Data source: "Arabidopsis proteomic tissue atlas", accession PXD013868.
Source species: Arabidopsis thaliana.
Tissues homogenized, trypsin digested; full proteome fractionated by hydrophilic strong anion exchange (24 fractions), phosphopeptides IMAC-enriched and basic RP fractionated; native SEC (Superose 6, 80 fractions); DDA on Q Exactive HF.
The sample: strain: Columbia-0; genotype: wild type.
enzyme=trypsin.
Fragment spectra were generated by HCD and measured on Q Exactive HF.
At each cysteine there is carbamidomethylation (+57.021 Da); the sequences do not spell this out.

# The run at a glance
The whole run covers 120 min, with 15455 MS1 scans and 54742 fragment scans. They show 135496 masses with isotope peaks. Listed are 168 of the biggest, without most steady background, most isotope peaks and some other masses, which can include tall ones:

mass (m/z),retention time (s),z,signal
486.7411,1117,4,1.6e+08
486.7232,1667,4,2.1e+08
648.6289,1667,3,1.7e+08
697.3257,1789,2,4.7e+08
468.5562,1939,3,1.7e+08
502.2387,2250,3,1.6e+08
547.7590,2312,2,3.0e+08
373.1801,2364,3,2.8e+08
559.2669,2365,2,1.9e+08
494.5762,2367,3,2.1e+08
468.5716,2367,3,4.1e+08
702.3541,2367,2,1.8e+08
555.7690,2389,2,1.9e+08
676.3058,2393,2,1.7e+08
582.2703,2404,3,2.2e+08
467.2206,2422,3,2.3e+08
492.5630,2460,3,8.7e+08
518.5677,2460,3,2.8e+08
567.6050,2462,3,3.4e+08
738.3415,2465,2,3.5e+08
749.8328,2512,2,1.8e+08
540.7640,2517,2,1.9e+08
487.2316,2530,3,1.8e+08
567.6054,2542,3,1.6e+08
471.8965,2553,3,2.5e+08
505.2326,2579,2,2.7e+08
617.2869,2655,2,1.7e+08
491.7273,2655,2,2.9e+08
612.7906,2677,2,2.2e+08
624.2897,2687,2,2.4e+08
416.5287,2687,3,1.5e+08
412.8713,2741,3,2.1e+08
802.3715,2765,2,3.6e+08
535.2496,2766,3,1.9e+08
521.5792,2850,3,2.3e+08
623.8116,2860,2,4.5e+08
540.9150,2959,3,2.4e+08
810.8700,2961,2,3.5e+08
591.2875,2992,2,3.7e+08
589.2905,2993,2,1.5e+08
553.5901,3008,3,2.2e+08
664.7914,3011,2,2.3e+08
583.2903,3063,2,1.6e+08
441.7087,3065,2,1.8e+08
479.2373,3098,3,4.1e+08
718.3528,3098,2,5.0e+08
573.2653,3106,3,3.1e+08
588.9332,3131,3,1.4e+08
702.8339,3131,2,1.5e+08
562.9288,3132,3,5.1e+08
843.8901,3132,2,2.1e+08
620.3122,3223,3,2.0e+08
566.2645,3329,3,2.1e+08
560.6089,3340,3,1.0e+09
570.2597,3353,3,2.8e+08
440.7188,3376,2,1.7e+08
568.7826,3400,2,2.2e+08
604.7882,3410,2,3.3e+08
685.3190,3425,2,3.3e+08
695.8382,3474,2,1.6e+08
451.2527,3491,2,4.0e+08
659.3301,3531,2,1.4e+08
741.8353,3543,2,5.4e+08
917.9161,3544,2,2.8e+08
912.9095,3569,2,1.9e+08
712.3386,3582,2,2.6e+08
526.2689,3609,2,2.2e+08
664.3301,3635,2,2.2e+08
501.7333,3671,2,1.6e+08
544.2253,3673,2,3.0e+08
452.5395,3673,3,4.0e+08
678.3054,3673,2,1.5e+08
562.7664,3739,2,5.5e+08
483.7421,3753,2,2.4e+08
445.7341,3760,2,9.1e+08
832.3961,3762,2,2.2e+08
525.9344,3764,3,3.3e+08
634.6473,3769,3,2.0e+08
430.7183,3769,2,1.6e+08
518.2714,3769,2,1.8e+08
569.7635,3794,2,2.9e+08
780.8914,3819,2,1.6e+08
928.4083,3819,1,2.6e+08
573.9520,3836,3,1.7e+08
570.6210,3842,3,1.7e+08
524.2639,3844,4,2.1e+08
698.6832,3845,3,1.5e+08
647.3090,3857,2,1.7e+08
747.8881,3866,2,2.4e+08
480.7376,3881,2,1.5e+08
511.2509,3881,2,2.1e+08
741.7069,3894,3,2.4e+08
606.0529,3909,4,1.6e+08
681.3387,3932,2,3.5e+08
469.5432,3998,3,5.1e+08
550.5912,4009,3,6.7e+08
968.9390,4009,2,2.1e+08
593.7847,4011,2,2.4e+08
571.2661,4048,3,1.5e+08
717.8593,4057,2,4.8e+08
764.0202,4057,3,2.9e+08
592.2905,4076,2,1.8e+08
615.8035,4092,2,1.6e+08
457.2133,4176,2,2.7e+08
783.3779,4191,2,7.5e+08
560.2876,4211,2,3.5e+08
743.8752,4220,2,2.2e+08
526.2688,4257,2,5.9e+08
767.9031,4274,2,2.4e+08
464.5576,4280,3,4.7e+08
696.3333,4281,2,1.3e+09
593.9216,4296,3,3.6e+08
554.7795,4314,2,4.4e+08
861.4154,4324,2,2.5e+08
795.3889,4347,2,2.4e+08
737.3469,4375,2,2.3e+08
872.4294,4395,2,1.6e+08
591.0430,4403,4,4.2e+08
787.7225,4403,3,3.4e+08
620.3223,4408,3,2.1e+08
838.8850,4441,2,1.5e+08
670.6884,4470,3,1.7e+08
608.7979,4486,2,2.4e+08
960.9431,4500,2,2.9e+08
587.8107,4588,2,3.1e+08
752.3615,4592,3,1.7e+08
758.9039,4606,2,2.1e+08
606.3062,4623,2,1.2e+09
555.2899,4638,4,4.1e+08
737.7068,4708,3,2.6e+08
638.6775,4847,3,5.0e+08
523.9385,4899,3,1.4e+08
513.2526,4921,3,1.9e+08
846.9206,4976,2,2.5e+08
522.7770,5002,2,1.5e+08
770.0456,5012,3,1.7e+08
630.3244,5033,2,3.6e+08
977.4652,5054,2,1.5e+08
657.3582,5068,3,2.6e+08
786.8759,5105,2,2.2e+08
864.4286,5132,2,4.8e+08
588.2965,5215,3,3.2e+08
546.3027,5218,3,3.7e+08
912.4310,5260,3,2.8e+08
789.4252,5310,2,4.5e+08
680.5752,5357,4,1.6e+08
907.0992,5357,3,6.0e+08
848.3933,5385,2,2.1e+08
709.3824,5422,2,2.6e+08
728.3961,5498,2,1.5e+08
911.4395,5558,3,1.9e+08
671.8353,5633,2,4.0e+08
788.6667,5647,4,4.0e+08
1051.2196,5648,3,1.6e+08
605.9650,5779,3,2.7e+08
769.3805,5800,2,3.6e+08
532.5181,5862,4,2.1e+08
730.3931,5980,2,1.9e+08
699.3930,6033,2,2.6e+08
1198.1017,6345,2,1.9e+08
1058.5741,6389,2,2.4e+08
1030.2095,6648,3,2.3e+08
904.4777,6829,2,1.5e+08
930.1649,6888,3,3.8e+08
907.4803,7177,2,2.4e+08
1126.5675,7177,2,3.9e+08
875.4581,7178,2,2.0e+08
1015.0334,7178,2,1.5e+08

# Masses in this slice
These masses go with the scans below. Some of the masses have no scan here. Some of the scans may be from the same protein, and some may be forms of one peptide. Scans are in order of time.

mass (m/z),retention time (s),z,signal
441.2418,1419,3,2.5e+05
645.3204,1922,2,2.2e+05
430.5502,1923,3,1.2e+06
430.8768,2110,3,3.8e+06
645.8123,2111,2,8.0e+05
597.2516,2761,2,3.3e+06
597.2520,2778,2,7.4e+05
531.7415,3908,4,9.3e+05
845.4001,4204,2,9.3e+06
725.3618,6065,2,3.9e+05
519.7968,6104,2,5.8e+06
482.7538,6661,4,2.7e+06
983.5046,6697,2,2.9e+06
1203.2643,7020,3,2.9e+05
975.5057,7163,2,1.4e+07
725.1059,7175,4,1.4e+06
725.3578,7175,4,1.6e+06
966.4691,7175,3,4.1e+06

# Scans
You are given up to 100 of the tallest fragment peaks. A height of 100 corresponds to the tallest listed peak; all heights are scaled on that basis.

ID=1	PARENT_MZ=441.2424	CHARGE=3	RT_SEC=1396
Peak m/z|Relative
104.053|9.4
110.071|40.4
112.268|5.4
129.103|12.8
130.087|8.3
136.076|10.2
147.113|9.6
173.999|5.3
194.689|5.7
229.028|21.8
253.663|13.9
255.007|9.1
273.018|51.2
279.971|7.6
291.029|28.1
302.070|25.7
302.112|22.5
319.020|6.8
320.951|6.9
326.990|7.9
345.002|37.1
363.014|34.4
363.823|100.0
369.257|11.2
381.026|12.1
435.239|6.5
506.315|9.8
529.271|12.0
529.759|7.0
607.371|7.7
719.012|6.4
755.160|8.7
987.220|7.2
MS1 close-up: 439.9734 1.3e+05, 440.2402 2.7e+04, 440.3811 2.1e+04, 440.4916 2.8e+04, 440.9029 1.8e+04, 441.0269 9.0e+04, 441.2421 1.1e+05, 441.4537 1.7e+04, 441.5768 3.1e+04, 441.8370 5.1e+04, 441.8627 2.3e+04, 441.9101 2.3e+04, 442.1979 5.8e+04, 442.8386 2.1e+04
Suggested sequence: RLVHTWSGHTK (almost certain, 99%)
Ion assignments:
immonium H	110.071
y1-H2O	129.103
y1-NH3	130.087
y1	147.113
b4++	253.663
b3	369.257
parent-H2O+++	435.239
b4	506.315
y5	529.271
b5	607.371

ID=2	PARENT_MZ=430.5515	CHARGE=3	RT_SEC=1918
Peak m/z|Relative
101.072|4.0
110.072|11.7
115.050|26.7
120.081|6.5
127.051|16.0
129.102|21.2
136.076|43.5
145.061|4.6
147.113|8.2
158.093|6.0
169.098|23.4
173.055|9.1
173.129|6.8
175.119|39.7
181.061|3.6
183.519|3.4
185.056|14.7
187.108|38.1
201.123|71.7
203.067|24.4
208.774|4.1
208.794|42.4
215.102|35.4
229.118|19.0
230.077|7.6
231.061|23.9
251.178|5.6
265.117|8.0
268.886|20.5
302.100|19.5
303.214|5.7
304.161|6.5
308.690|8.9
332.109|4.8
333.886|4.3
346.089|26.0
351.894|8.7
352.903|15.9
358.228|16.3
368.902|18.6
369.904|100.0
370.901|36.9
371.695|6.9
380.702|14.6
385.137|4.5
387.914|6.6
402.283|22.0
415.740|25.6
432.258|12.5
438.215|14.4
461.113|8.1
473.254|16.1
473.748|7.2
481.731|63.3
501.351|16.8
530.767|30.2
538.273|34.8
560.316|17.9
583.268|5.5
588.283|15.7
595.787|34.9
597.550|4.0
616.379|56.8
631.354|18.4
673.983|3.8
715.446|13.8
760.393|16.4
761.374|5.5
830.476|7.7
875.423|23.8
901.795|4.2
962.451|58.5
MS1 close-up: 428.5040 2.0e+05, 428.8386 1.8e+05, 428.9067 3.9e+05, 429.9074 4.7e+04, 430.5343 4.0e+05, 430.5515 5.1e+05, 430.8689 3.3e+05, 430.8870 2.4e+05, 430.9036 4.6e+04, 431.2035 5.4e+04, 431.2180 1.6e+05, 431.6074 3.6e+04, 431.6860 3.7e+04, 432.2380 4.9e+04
Suggested sequence: VDISDEAQKER (highly likely, 90%)
Ion assignments:
immonium Q	101.072
y1-NH3	158.093
y1	175.119
a2	187.108
b2	215.102
y2	304.161
internal SDE	332.109
y6-H2O++	371.695
y6++	380.702
y3	432.258
y7++	438.215
y8++	481.731
y9++	538.273
y4	560.316
y10++	595.787
y5	631.354
y6	760.393
y7	875.423
y8	962.451
Likely co-fragmented peptide: GGDDDDVDVVKR (3+, m/z 430.54): b2 115.050, b3 230.077, y2 303.214, y3 402.283, y4 501.351, y5 616.379, y6 715.446, y7 830.476

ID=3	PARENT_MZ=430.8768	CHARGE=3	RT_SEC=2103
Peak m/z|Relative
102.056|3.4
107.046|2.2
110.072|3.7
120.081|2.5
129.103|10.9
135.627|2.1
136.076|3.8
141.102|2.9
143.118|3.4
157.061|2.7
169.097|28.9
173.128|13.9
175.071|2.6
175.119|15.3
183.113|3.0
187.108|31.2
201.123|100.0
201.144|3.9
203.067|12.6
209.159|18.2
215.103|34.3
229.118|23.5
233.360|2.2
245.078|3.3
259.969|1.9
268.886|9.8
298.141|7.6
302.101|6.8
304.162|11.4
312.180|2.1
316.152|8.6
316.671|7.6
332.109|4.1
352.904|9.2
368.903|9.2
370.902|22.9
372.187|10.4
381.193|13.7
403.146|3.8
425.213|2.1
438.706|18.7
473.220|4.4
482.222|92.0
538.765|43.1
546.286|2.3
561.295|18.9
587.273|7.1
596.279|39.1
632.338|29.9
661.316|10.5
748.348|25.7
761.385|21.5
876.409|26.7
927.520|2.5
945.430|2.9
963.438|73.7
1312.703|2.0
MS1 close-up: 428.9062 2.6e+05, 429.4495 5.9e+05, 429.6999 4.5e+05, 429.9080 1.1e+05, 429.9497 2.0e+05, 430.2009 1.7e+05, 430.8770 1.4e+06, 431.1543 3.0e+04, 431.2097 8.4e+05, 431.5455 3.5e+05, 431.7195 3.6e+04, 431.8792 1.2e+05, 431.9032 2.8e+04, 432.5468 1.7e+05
Relative to scan 2, this peptide measures about 0.98 Da heavier. Shared peaks include that scan's b2, y1 and y2. Shifted by that mass, divided by the ion's charge: scan 2's y4 to 561.295, y5 to 632.338, y6 to 761.385, y6++ to 381.193, y7 to 876.409.
Suggested sequence: VDISDEAQ[Deamidated]KER (almost certain, 99%)
Ion assignments:
immonium E	102.056
internal IS-CO	173.128
internal SD-CO	175.071
y1	175.119
internal IS-H2O	183.113
a2	187.108
internal IS	201.123
internal SD	203.067
b2	215.103
internal DI	229.118
internal DE	245.078
internal DIS-H2O	298.141
y2	304.162
internal DIS	316.152
y5++	316.671
internal SDE	332.109
y6-H2O++	372.187
y6++	381.193
internal SDEA	403.146
y7++	438.706
y8-H2O++	473.220
y8++	482.222
y9++	538.765
y4	561.295
y10-H2O++	587.273
y10++	596.279
y5	632.338
y6	761.385
y7	876.409
y8-H2O	945.430
y8	963.438

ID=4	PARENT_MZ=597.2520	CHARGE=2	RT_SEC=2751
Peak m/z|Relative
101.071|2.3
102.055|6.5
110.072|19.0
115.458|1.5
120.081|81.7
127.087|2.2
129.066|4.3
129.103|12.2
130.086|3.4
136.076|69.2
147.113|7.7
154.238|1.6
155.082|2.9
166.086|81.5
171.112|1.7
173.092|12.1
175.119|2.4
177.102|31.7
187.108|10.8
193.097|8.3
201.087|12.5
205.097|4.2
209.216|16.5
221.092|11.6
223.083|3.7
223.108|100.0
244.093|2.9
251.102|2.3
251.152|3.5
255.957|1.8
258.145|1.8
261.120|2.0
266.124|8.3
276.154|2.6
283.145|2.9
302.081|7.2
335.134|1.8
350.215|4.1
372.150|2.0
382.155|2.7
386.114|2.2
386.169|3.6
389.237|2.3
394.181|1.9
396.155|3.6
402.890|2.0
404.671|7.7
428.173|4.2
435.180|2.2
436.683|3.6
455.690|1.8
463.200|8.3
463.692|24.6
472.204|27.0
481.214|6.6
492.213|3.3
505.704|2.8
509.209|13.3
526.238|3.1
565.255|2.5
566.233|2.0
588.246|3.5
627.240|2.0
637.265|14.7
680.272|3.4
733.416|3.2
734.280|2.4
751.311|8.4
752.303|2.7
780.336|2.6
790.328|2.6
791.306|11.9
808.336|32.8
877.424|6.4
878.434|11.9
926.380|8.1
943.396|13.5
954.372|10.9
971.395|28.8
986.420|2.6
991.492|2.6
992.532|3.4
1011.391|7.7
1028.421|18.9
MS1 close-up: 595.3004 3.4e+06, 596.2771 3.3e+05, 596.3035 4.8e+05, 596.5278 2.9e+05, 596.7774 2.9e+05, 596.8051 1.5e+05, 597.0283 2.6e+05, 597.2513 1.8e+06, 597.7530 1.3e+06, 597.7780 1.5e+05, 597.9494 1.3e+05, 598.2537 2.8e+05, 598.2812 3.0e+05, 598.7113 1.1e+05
Suggested sequence: AGDQHQNGYGF (almost certain, 99%)
Ion assignments:
a2	101.071
immonium H	110.072
immonium F	120.081
b2	129.066
immonium Y	136.076
y1	166.086
internal GY-CO	193.097
y2-H2O	205.097
internal GY	221.092
y2	223.108
b3	244.093
internal QH	266.124
internal NGY	335.134
b4	372.150
y3	386.169
internal QHQ	394.181
b8-NH3++	396.155
b8++	404.671
a5	481.214
b10-H2O++	505.704
b5	509.209
parent-H2O++	588.246
b6	637.265
b7-NH3	734.280
b7	751.311
a8	780.336
b8-H2O	790.328
b8-NH3	791.306
b8	808.336
a9	943.396
b9-NH3	954.372
b9	971.395
b10-NH3	1011.391
b10	1028.421

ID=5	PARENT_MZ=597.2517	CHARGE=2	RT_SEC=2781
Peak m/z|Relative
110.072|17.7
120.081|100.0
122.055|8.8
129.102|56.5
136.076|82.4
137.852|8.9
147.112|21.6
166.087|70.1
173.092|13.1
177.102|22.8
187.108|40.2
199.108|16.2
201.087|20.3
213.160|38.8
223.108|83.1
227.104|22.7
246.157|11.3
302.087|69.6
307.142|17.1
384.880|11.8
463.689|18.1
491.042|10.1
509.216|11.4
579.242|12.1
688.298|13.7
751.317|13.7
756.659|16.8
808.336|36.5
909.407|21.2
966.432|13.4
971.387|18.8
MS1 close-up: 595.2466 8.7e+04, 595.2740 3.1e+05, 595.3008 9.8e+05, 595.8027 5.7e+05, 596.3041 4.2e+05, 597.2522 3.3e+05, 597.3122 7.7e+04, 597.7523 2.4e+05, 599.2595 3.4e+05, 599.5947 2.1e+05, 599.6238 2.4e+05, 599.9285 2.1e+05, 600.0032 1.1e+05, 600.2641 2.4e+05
Same precursor as scan 4. Recurring here: scan 4's b5, b7, b8, b9, y1 and y2.
Suggested sequence: AGDQHQNGYGF (almost certain, 99%)
Ion assignments:
immonium H	110.072
immonium F	120.081
immonium Y	136.076
y1	166.087
y2	223.108
b5	509.216
b7	751.317
b8	808.336
b9	971.387

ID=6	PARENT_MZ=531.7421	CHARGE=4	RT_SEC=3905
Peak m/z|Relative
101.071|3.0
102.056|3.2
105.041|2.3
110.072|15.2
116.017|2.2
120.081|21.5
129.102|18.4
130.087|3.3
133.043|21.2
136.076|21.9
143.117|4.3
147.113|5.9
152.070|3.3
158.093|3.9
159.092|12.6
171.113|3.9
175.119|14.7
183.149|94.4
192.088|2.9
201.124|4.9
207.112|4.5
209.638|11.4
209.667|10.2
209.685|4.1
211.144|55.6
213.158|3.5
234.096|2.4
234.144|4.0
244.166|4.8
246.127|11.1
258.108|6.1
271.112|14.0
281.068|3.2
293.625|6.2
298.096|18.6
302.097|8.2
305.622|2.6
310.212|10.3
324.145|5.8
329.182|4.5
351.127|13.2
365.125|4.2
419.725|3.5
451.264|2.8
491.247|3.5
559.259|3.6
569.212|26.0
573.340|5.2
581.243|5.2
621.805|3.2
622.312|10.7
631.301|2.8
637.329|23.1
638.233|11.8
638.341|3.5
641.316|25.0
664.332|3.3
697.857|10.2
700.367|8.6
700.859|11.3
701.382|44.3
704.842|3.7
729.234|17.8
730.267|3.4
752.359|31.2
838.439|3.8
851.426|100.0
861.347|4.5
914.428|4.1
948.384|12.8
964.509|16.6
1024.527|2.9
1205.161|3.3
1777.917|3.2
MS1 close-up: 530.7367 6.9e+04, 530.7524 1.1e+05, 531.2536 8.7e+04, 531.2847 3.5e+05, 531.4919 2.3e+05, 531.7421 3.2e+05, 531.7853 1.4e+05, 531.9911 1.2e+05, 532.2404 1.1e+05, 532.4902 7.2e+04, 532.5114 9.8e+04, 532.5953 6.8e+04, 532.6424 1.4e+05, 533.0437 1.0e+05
Suggested sequence: CHN[Deamidated]GVCIGAEWHPLEQSK selected as M+1 (highly likely, 90%)
Ion assignments:
immonium Q	101.071
immonium E	102.056
immonium H	110.072
y1-H2O	129.102
y1-NH3	130.087
a1	133.043
y1	147.113
immonium W	159.092
y2	234.144
y4++	246.127
internal GAE	258.108
b2	298.096
b6++	365.125
y7++	419.725
y4	491.247
b5	569.212
y11++	641.316
y12++	697.857
y6	701.382
b6	729.234
y7	838.439
y8	1024.527

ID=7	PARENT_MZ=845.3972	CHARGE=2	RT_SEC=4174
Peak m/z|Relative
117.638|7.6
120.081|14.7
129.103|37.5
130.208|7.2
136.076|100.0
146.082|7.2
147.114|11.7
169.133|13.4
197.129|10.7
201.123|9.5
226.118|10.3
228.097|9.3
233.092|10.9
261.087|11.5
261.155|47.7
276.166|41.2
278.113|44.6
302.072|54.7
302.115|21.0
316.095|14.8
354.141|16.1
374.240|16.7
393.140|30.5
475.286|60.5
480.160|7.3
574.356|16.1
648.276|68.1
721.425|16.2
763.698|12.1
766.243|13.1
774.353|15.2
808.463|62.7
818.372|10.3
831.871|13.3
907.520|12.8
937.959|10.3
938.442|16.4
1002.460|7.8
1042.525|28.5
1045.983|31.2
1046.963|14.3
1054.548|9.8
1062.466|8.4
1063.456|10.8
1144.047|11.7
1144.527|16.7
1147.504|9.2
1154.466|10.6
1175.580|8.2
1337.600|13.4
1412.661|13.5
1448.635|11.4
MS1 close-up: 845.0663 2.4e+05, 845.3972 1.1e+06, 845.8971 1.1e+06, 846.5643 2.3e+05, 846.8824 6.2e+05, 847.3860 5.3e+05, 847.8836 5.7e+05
Suggested sequence: YNDENM[Oxidation]VSFVTLNK (almost certain, 99%)
Ion assignments:
immonium F	120.081
y1-H2O	129.103
immonium Y	136.076
y1	147.114
internal VT	201.123
b2-NH3	261.087
y2	261.155
b2	278.113
y3	374.240
b3	393.140
y4	475.286
y5	574.356
y6	721.425
b6-NH3	766.243
y7	808.463
y8	907.520
y9	1054.548
y12	1412.661

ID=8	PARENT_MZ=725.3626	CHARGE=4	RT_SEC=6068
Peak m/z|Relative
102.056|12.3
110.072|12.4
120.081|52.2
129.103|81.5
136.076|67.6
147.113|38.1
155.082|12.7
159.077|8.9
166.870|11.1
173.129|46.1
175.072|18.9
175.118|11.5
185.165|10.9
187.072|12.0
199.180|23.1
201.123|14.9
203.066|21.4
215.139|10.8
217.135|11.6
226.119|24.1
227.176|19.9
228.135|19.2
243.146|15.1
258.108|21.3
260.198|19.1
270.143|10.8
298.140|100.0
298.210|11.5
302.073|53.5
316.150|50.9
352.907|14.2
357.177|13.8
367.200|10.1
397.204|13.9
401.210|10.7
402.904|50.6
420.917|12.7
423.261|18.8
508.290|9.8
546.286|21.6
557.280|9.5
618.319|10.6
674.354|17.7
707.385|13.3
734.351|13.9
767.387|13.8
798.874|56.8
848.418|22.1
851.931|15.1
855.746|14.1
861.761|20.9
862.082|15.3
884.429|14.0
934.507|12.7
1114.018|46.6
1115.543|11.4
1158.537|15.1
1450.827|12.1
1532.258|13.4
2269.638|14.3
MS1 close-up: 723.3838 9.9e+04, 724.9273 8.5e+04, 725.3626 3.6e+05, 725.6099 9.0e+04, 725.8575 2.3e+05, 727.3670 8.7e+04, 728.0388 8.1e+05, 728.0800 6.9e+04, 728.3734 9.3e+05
Suggested sequence: DSLLNKPFSEAVEDMSHNLSM[Oxidation]IYLK selected as M+1 (about even, 45%); or DSLLNKPFSEAVEDM[Oxidation]SHNLSMIYLK selected as M+1 (about even, 45%)
The doubt is over which residue is modified.
Ion assignments, taking the likeliest candidate:
immonium E	102.056
immonium H	110.072
immonium F	120.081
y1-H2O	129.103
immonium Y	136.076
y1	147.113
internal SL-CO	173.129
a2	175.072
internal LL-CO	199.180
internal SL	201.123
b2	203.066
internal LL	227.176
internal LN	228.135
internal NK	243.146
y2	260.198
b3-H2O	298.140
b3	316.150
y3	423.261
b10-H2O++	557.280
y12++	734.351
y13++	798.874
y19++	1114.018

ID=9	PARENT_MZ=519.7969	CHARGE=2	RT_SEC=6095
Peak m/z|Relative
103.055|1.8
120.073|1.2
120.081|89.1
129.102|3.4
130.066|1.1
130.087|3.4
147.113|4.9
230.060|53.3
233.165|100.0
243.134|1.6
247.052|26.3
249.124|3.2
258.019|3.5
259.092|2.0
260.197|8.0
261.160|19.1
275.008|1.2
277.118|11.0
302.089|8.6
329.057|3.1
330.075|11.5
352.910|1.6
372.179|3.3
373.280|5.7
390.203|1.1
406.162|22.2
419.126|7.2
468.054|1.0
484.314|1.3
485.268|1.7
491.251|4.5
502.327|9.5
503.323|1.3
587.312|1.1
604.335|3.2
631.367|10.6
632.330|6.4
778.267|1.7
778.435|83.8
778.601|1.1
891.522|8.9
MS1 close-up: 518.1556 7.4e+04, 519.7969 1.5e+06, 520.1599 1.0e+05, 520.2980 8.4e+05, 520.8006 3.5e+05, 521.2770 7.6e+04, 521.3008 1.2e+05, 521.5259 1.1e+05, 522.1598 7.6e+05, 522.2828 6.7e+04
Suggested sequence: FIFEELIK (almost certain, 99%)
Ion assignments:
immonium F	120.081
y1-H2O	129.102
y1-NH3	130.087
y1	147.113
a2	233.165
internal EL	243.134
internal FE-CO	249.124
internal EE	259.092
y2	260.197
b2	261.160
internal FE	277.118
internal EEL	372.179
y3	373.280
internal IFE	390.203
internal FEE	406.162
y4-H2O	484.314
y4	502.327
y5	631.367
y6	778.435
y7	891.522

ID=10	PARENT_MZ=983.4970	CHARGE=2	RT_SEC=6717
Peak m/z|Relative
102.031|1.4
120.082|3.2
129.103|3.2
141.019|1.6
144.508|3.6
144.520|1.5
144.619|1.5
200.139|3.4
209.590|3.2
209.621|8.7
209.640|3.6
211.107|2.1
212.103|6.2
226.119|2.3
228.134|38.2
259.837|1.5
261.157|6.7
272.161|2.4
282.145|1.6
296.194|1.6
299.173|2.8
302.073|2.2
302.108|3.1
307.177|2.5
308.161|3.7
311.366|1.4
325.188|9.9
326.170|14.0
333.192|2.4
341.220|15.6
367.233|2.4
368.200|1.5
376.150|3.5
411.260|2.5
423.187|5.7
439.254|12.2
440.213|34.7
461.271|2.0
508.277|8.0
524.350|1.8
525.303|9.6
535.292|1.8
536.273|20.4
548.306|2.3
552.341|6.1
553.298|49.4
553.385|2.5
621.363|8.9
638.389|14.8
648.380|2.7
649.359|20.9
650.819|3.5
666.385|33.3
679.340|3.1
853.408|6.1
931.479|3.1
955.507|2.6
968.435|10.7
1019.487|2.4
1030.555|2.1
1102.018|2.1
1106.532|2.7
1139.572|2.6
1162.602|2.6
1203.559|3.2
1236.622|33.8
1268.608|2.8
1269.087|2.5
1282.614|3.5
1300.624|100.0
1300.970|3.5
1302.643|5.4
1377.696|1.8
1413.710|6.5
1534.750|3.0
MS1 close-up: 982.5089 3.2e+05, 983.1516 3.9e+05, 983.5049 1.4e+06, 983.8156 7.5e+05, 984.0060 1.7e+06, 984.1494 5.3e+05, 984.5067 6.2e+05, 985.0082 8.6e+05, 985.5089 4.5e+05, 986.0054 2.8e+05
Suggested sequence: NPLDLLPPSPM[Oxidation]VLDDWK (highly likely, 90%)
Ion assignments:
y1-H2O	129.103
b2	212.103
internal PPS	282.145
b3-H2O	307.177
b3-NH3	308.161
b3	325.188
internal PLD	326.170
y2	333.192
b4-NH3	423.187
internal PLDL	439.254
b4	440.213
a5	525.303
b5-H2O	535.292
b5-NH3	536.273
internal PLDLL	552.341
b5	553.298
a6	638.389
b6-NH3	649.359
y11++	650.819
b6	666.385
y8	1019.487
y10-CH4SO	1139.572
y10	1203.559
y11-CH4SO	1236.622
y11-H2O	1282.614
y11	1300.624
y12	1413.710

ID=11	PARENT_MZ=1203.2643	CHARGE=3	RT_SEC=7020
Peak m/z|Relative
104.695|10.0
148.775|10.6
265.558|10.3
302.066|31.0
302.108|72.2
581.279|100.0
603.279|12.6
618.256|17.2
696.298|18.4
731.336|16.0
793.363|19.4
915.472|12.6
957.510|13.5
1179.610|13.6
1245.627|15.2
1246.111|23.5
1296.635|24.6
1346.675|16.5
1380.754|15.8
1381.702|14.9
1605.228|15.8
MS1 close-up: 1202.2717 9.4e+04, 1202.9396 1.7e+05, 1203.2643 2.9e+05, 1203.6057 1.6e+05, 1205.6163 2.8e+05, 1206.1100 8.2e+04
Suggested sequence: QDTCLILAVTPAN[Deamidated]TDLANSDALQIASIVDPDGHR selected as M+2 (about even, 40%); or QDTCLILAVTPANTDLAN[Deamidated]SDALQIASIVDPDGHR selected as M+2 (about even, 40%); or QDTCLILAVTPANTDLANSDALQ[Deamidated]IASIVDPDGHR selected as M+2 (less likely, 10%)
Ion assignments, taking the likeliest candidate:
y5	581.279
b5	618.256
y6	696.298
b6	731.336
b8	915.472
y11	1179.610
y24++	1246.111
y25++	1296.635
y27++	1381.702

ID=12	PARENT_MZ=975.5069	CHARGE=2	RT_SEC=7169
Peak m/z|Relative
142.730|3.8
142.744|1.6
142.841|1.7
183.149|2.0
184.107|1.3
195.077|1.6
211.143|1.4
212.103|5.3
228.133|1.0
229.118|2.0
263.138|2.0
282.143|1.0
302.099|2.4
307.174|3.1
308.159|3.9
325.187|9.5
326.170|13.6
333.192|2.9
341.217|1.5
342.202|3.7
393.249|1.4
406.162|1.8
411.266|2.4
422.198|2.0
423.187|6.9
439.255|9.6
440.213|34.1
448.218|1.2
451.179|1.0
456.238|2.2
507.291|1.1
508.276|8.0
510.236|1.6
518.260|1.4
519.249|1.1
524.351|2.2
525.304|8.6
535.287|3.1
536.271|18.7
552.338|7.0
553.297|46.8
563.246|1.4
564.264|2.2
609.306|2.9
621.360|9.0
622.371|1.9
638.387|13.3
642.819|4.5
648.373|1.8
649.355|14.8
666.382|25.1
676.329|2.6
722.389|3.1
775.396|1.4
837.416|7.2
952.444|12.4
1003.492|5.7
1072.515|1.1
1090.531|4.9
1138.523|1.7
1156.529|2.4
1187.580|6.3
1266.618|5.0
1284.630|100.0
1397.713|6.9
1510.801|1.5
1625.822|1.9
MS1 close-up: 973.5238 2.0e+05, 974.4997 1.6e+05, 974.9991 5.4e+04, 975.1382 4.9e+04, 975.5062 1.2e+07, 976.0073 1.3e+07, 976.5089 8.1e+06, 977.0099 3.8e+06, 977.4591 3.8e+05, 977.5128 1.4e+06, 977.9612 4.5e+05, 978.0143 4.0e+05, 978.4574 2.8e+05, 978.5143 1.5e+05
Relative to scan 10, the neutral mass is about 15.98 Da lighter. Shared peaks include that scan's b2, b3, b4, b5, b6 and y2. Shifted by that mass, divided by the ion's charge: scan 10's y8 to 1003.492, y10 to 1187.580, y11 to 1284.630, y11++ to 642.819, y12 to 1397.713.
Suggested sequence: NPLDLLPPSPMVLDDWK (almost certain, 99%)
Ion assignments:
internal PL-CO	183.149
a2	184.107
b2-NH3	195.077
internal PL	211.143
b2	212.103
internal LD	229.118
internal PPS	282.143
b3-H2O	307.174
b3-NH3	308.159
b3	325.187
internal PLD	326.170
y2	333.192
internal LDL	342.202
b4-NH3	423.187
internal PLDL	439.255
b4	440.213
y3	448.218
internal PPSPM	510.236
a5	525.304
b5-H2O	535.287
b5-NH3	536.271
internal PLDLL	552.338
b5	553.297
y4	563.246
internal PPSPMV	609.306
a6	638.387
y11++	642.819
b6-H2O	648.373
b6-NH3	649.355
b6	666.382
y5	676.329
y6	775.396
y8	1003.492
y9-H2O	1072.515
y9	1090.531
y10	1187.580
y11-H2O	1266.618
y11	1284.630
y12	1397.713
y13	1510.801
y14	1625.822

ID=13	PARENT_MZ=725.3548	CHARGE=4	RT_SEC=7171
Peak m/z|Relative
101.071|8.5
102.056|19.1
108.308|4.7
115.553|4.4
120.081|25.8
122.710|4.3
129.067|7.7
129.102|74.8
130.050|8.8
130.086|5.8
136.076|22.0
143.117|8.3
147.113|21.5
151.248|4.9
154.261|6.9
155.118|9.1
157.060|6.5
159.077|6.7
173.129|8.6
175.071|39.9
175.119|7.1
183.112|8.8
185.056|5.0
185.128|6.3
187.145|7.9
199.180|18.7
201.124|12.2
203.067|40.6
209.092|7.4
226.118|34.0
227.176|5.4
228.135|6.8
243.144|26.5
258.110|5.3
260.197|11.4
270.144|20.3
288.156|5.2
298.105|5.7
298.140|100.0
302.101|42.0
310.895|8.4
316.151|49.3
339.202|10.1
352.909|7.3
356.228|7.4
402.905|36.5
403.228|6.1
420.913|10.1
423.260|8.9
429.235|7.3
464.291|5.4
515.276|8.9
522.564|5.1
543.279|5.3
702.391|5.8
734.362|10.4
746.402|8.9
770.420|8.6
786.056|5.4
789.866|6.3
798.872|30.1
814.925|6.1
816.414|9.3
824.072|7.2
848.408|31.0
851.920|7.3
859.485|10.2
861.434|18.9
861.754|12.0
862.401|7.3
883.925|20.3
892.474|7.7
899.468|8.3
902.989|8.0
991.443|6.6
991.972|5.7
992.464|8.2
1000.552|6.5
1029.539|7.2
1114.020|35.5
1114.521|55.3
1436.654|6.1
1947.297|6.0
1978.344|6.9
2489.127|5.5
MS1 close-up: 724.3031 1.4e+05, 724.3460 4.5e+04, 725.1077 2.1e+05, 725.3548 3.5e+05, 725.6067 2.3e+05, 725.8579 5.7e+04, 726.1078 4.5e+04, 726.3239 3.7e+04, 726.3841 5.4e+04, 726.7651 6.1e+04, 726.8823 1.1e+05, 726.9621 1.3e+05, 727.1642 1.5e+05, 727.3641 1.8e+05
Suggested sequence: DSLLNKPFSEAVEDMSHNLSM[Oxidation]IYLK selected as M+1 (highly likely, 85%); or DSLLNKPFSEAVEDM[Oxidation]SHNLSMIYLK selected as M+1 (less likely, 10%)
The doubt is over which residue is modified.
Ion assignments, taking the likeliest candidate:
immonium E	102.056
immonium F	120.081
y1-H2O	129.102
y1-NH3	130.086
immonium Y	136.076
y1	147.113
internal SL-CO	173.129
a2	175.071
internal SL-H2O	183.112
b2-H2O	185.056
internal LL-CO	199.180
internal SL	201.124
b2	203.067
internal LL	227.176
internal LN	228.135
internal NK	243.144
y2	260.197
a3	288.156
b3-H2O	298.140
b3	316.151
internal LNK	356.228
y3	423.260
b4	429.235
b5	543.279
y12++	734.362
y6	770.420
y13-H2O++	789.866
y13++	798.872
y14-CH4SO++	816.414
y14++	848.408
y22+++	861.434
y15++	883.925
y17++	991.972
y19++	1114.020
y19++ M+1	1114.521

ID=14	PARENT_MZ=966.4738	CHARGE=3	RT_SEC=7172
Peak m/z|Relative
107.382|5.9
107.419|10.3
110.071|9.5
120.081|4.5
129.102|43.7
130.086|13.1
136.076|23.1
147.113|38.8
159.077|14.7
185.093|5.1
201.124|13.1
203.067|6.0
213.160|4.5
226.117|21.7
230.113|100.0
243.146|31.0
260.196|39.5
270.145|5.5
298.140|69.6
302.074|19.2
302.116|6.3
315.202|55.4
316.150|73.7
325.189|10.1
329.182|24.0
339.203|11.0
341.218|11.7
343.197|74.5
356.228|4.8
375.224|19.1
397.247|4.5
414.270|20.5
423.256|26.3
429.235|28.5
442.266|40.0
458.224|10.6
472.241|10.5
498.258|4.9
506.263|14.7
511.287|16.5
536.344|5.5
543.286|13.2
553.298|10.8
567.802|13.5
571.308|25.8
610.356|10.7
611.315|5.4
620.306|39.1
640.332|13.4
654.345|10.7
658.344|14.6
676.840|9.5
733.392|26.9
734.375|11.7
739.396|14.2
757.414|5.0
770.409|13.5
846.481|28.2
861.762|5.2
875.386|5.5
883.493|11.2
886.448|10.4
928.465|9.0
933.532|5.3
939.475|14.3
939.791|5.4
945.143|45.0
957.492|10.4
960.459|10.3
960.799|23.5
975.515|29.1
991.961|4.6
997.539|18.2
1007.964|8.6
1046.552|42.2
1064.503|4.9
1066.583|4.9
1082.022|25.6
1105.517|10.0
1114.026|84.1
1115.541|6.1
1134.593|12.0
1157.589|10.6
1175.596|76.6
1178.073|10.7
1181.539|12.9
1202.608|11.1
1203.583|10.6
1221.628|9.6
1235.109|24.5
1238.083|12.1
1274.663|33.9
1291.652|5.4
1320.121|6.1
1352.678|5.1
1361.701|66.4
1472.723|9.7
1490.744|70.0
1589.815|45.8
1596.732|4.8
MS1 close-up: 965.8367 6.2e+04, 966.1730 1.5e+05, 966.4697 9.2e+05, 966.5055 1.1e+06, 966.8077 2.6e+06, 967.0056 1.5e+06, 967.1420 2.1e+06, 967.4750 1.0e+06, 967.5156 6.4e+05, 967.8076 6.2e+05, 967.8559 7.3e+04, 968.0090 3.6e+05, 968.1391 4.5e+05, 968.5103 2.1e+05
Suggested sequence: DSLLNKPFSEAVEDMSHNLSM[Oxidation]IYLK (almost certain, 99%)
Ion assignments:
immonium H	110.071
immonium F	120.081
y1-H2O	129.102
y1-NH3	130.086
immonium Y	136.076
y1	147.113
b2	203.067
y2	260.196
b3-H2O	298.140
b3	316.150
internal LLN	341.218
internal LNK	356.228
y3	423.256
b4	429.235
y4	536.344
y9++	567.802
y10++	611.315
b6-NH3	654.345
y11++	676.840
y6	770.409
y7	883.493
parent-CH4SO+++	945.143
parent-H2O+++	960.459
parent-NH3+++	960.799
y17++	991.961
y8	997.539
b18++	1007.964
b19++	1064.503
y19-CH4SO++	1082.022
y19-NH3++	1105.517
y19++	1114.026
y9	1134.593
y20++	1178.073
b21++	1181.539
b11	1202.608
y10	1221.628
y21++	1235.109
b22++	1238.083
y22++	1291.652
y11	1352.678
y13	1596.732

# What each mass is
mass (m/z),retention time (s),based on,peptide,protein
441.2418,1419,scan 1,RLVHTWSGHTK,Pre-mRNA-processing factor 17 (Q9XIJ3)
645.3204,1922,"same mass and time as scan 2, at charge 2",VDISDEAQKER,At1g09640 (or a close relative)
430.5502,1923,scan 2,VDISDEAQKER,At1g09640 (or a close relative)
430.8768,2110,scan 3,VDISDEAQ[Deamidated]KER,At1g09640 (or a close relative)
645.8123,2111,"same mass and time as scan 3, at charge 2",VDISDEAQ[Deamidated]KER,At1g09640 (or a close relative)
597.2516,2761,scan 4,AGDQHQNGYGF,DRP3A
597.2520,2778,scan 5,AGDQHQNGYGF,DRP3A
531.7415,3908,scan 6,CHN[Deamidated]GVCIGAEWHPLEQSK selected as M+1,Pre-mRNA-processing factor 17 (Q9XIJ3)
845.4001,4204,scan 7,YNDENM[Oxidation]VSFVTLNK,At1g09640 (or a close relative)
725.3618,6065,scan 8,DSLLNKPFSEAVEDMSHNLSM[Oxidation]IYLK selected as M+1 (site uncertain),DRP3A
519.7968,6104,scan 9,FIFEELIK,DRP3A
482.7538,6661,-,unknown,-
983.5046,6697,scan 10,NPLDLLPPSPM[Oxidation]VLDDWK,At1g09640 (or a close relative)
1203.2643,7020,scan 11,QDTCLILAVTPAN[Deamidated]TDLANSDALQIASIVDPDGHR selected as M+2 (uncertain),DRP3A
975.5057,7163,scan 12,NPLDLLPPSPMVLDDWK,At1g09640 (or a close relative)
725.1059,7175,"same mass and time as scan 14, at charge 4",DSLLNKPFSEAVEDMSHNLSM[Oxidation]IYLK,DRP3A
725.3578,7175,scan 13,DSLLNKPFSEAVEDMSHNLSM[Oxidation]IYLK selected as M+1 (site uncertain),DRP3A
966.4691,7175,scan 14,DSLLNKPFSEAVEDMSHNLSM[Oxidation]IYLK,DRP3A

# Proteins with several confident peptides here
- Scans 1 and 6: 2 peptides of Pre-mRNA-processing factor 17 (Q9XIJ3). These scans cover residues 273-283 and 542-559 of its 616 residues.
- Scans 2, 3, 7, 10 and 12: 3 peptides of Probable elongation factor 1-gamma 1 (At1g09640, O04487). These scans cover residues 256-272, 308-321 and 381-391 of its 414 residues. Each could also come from a close relative.
- Scans 4, 5, 8, 9, 11, 13 and 14: 4 peptides of Dynamin-related protein 3A (DRP3A, Q8S944). These scans cover residues 202-235, 465-472, 626-650 and 798-808 of its 808 residues.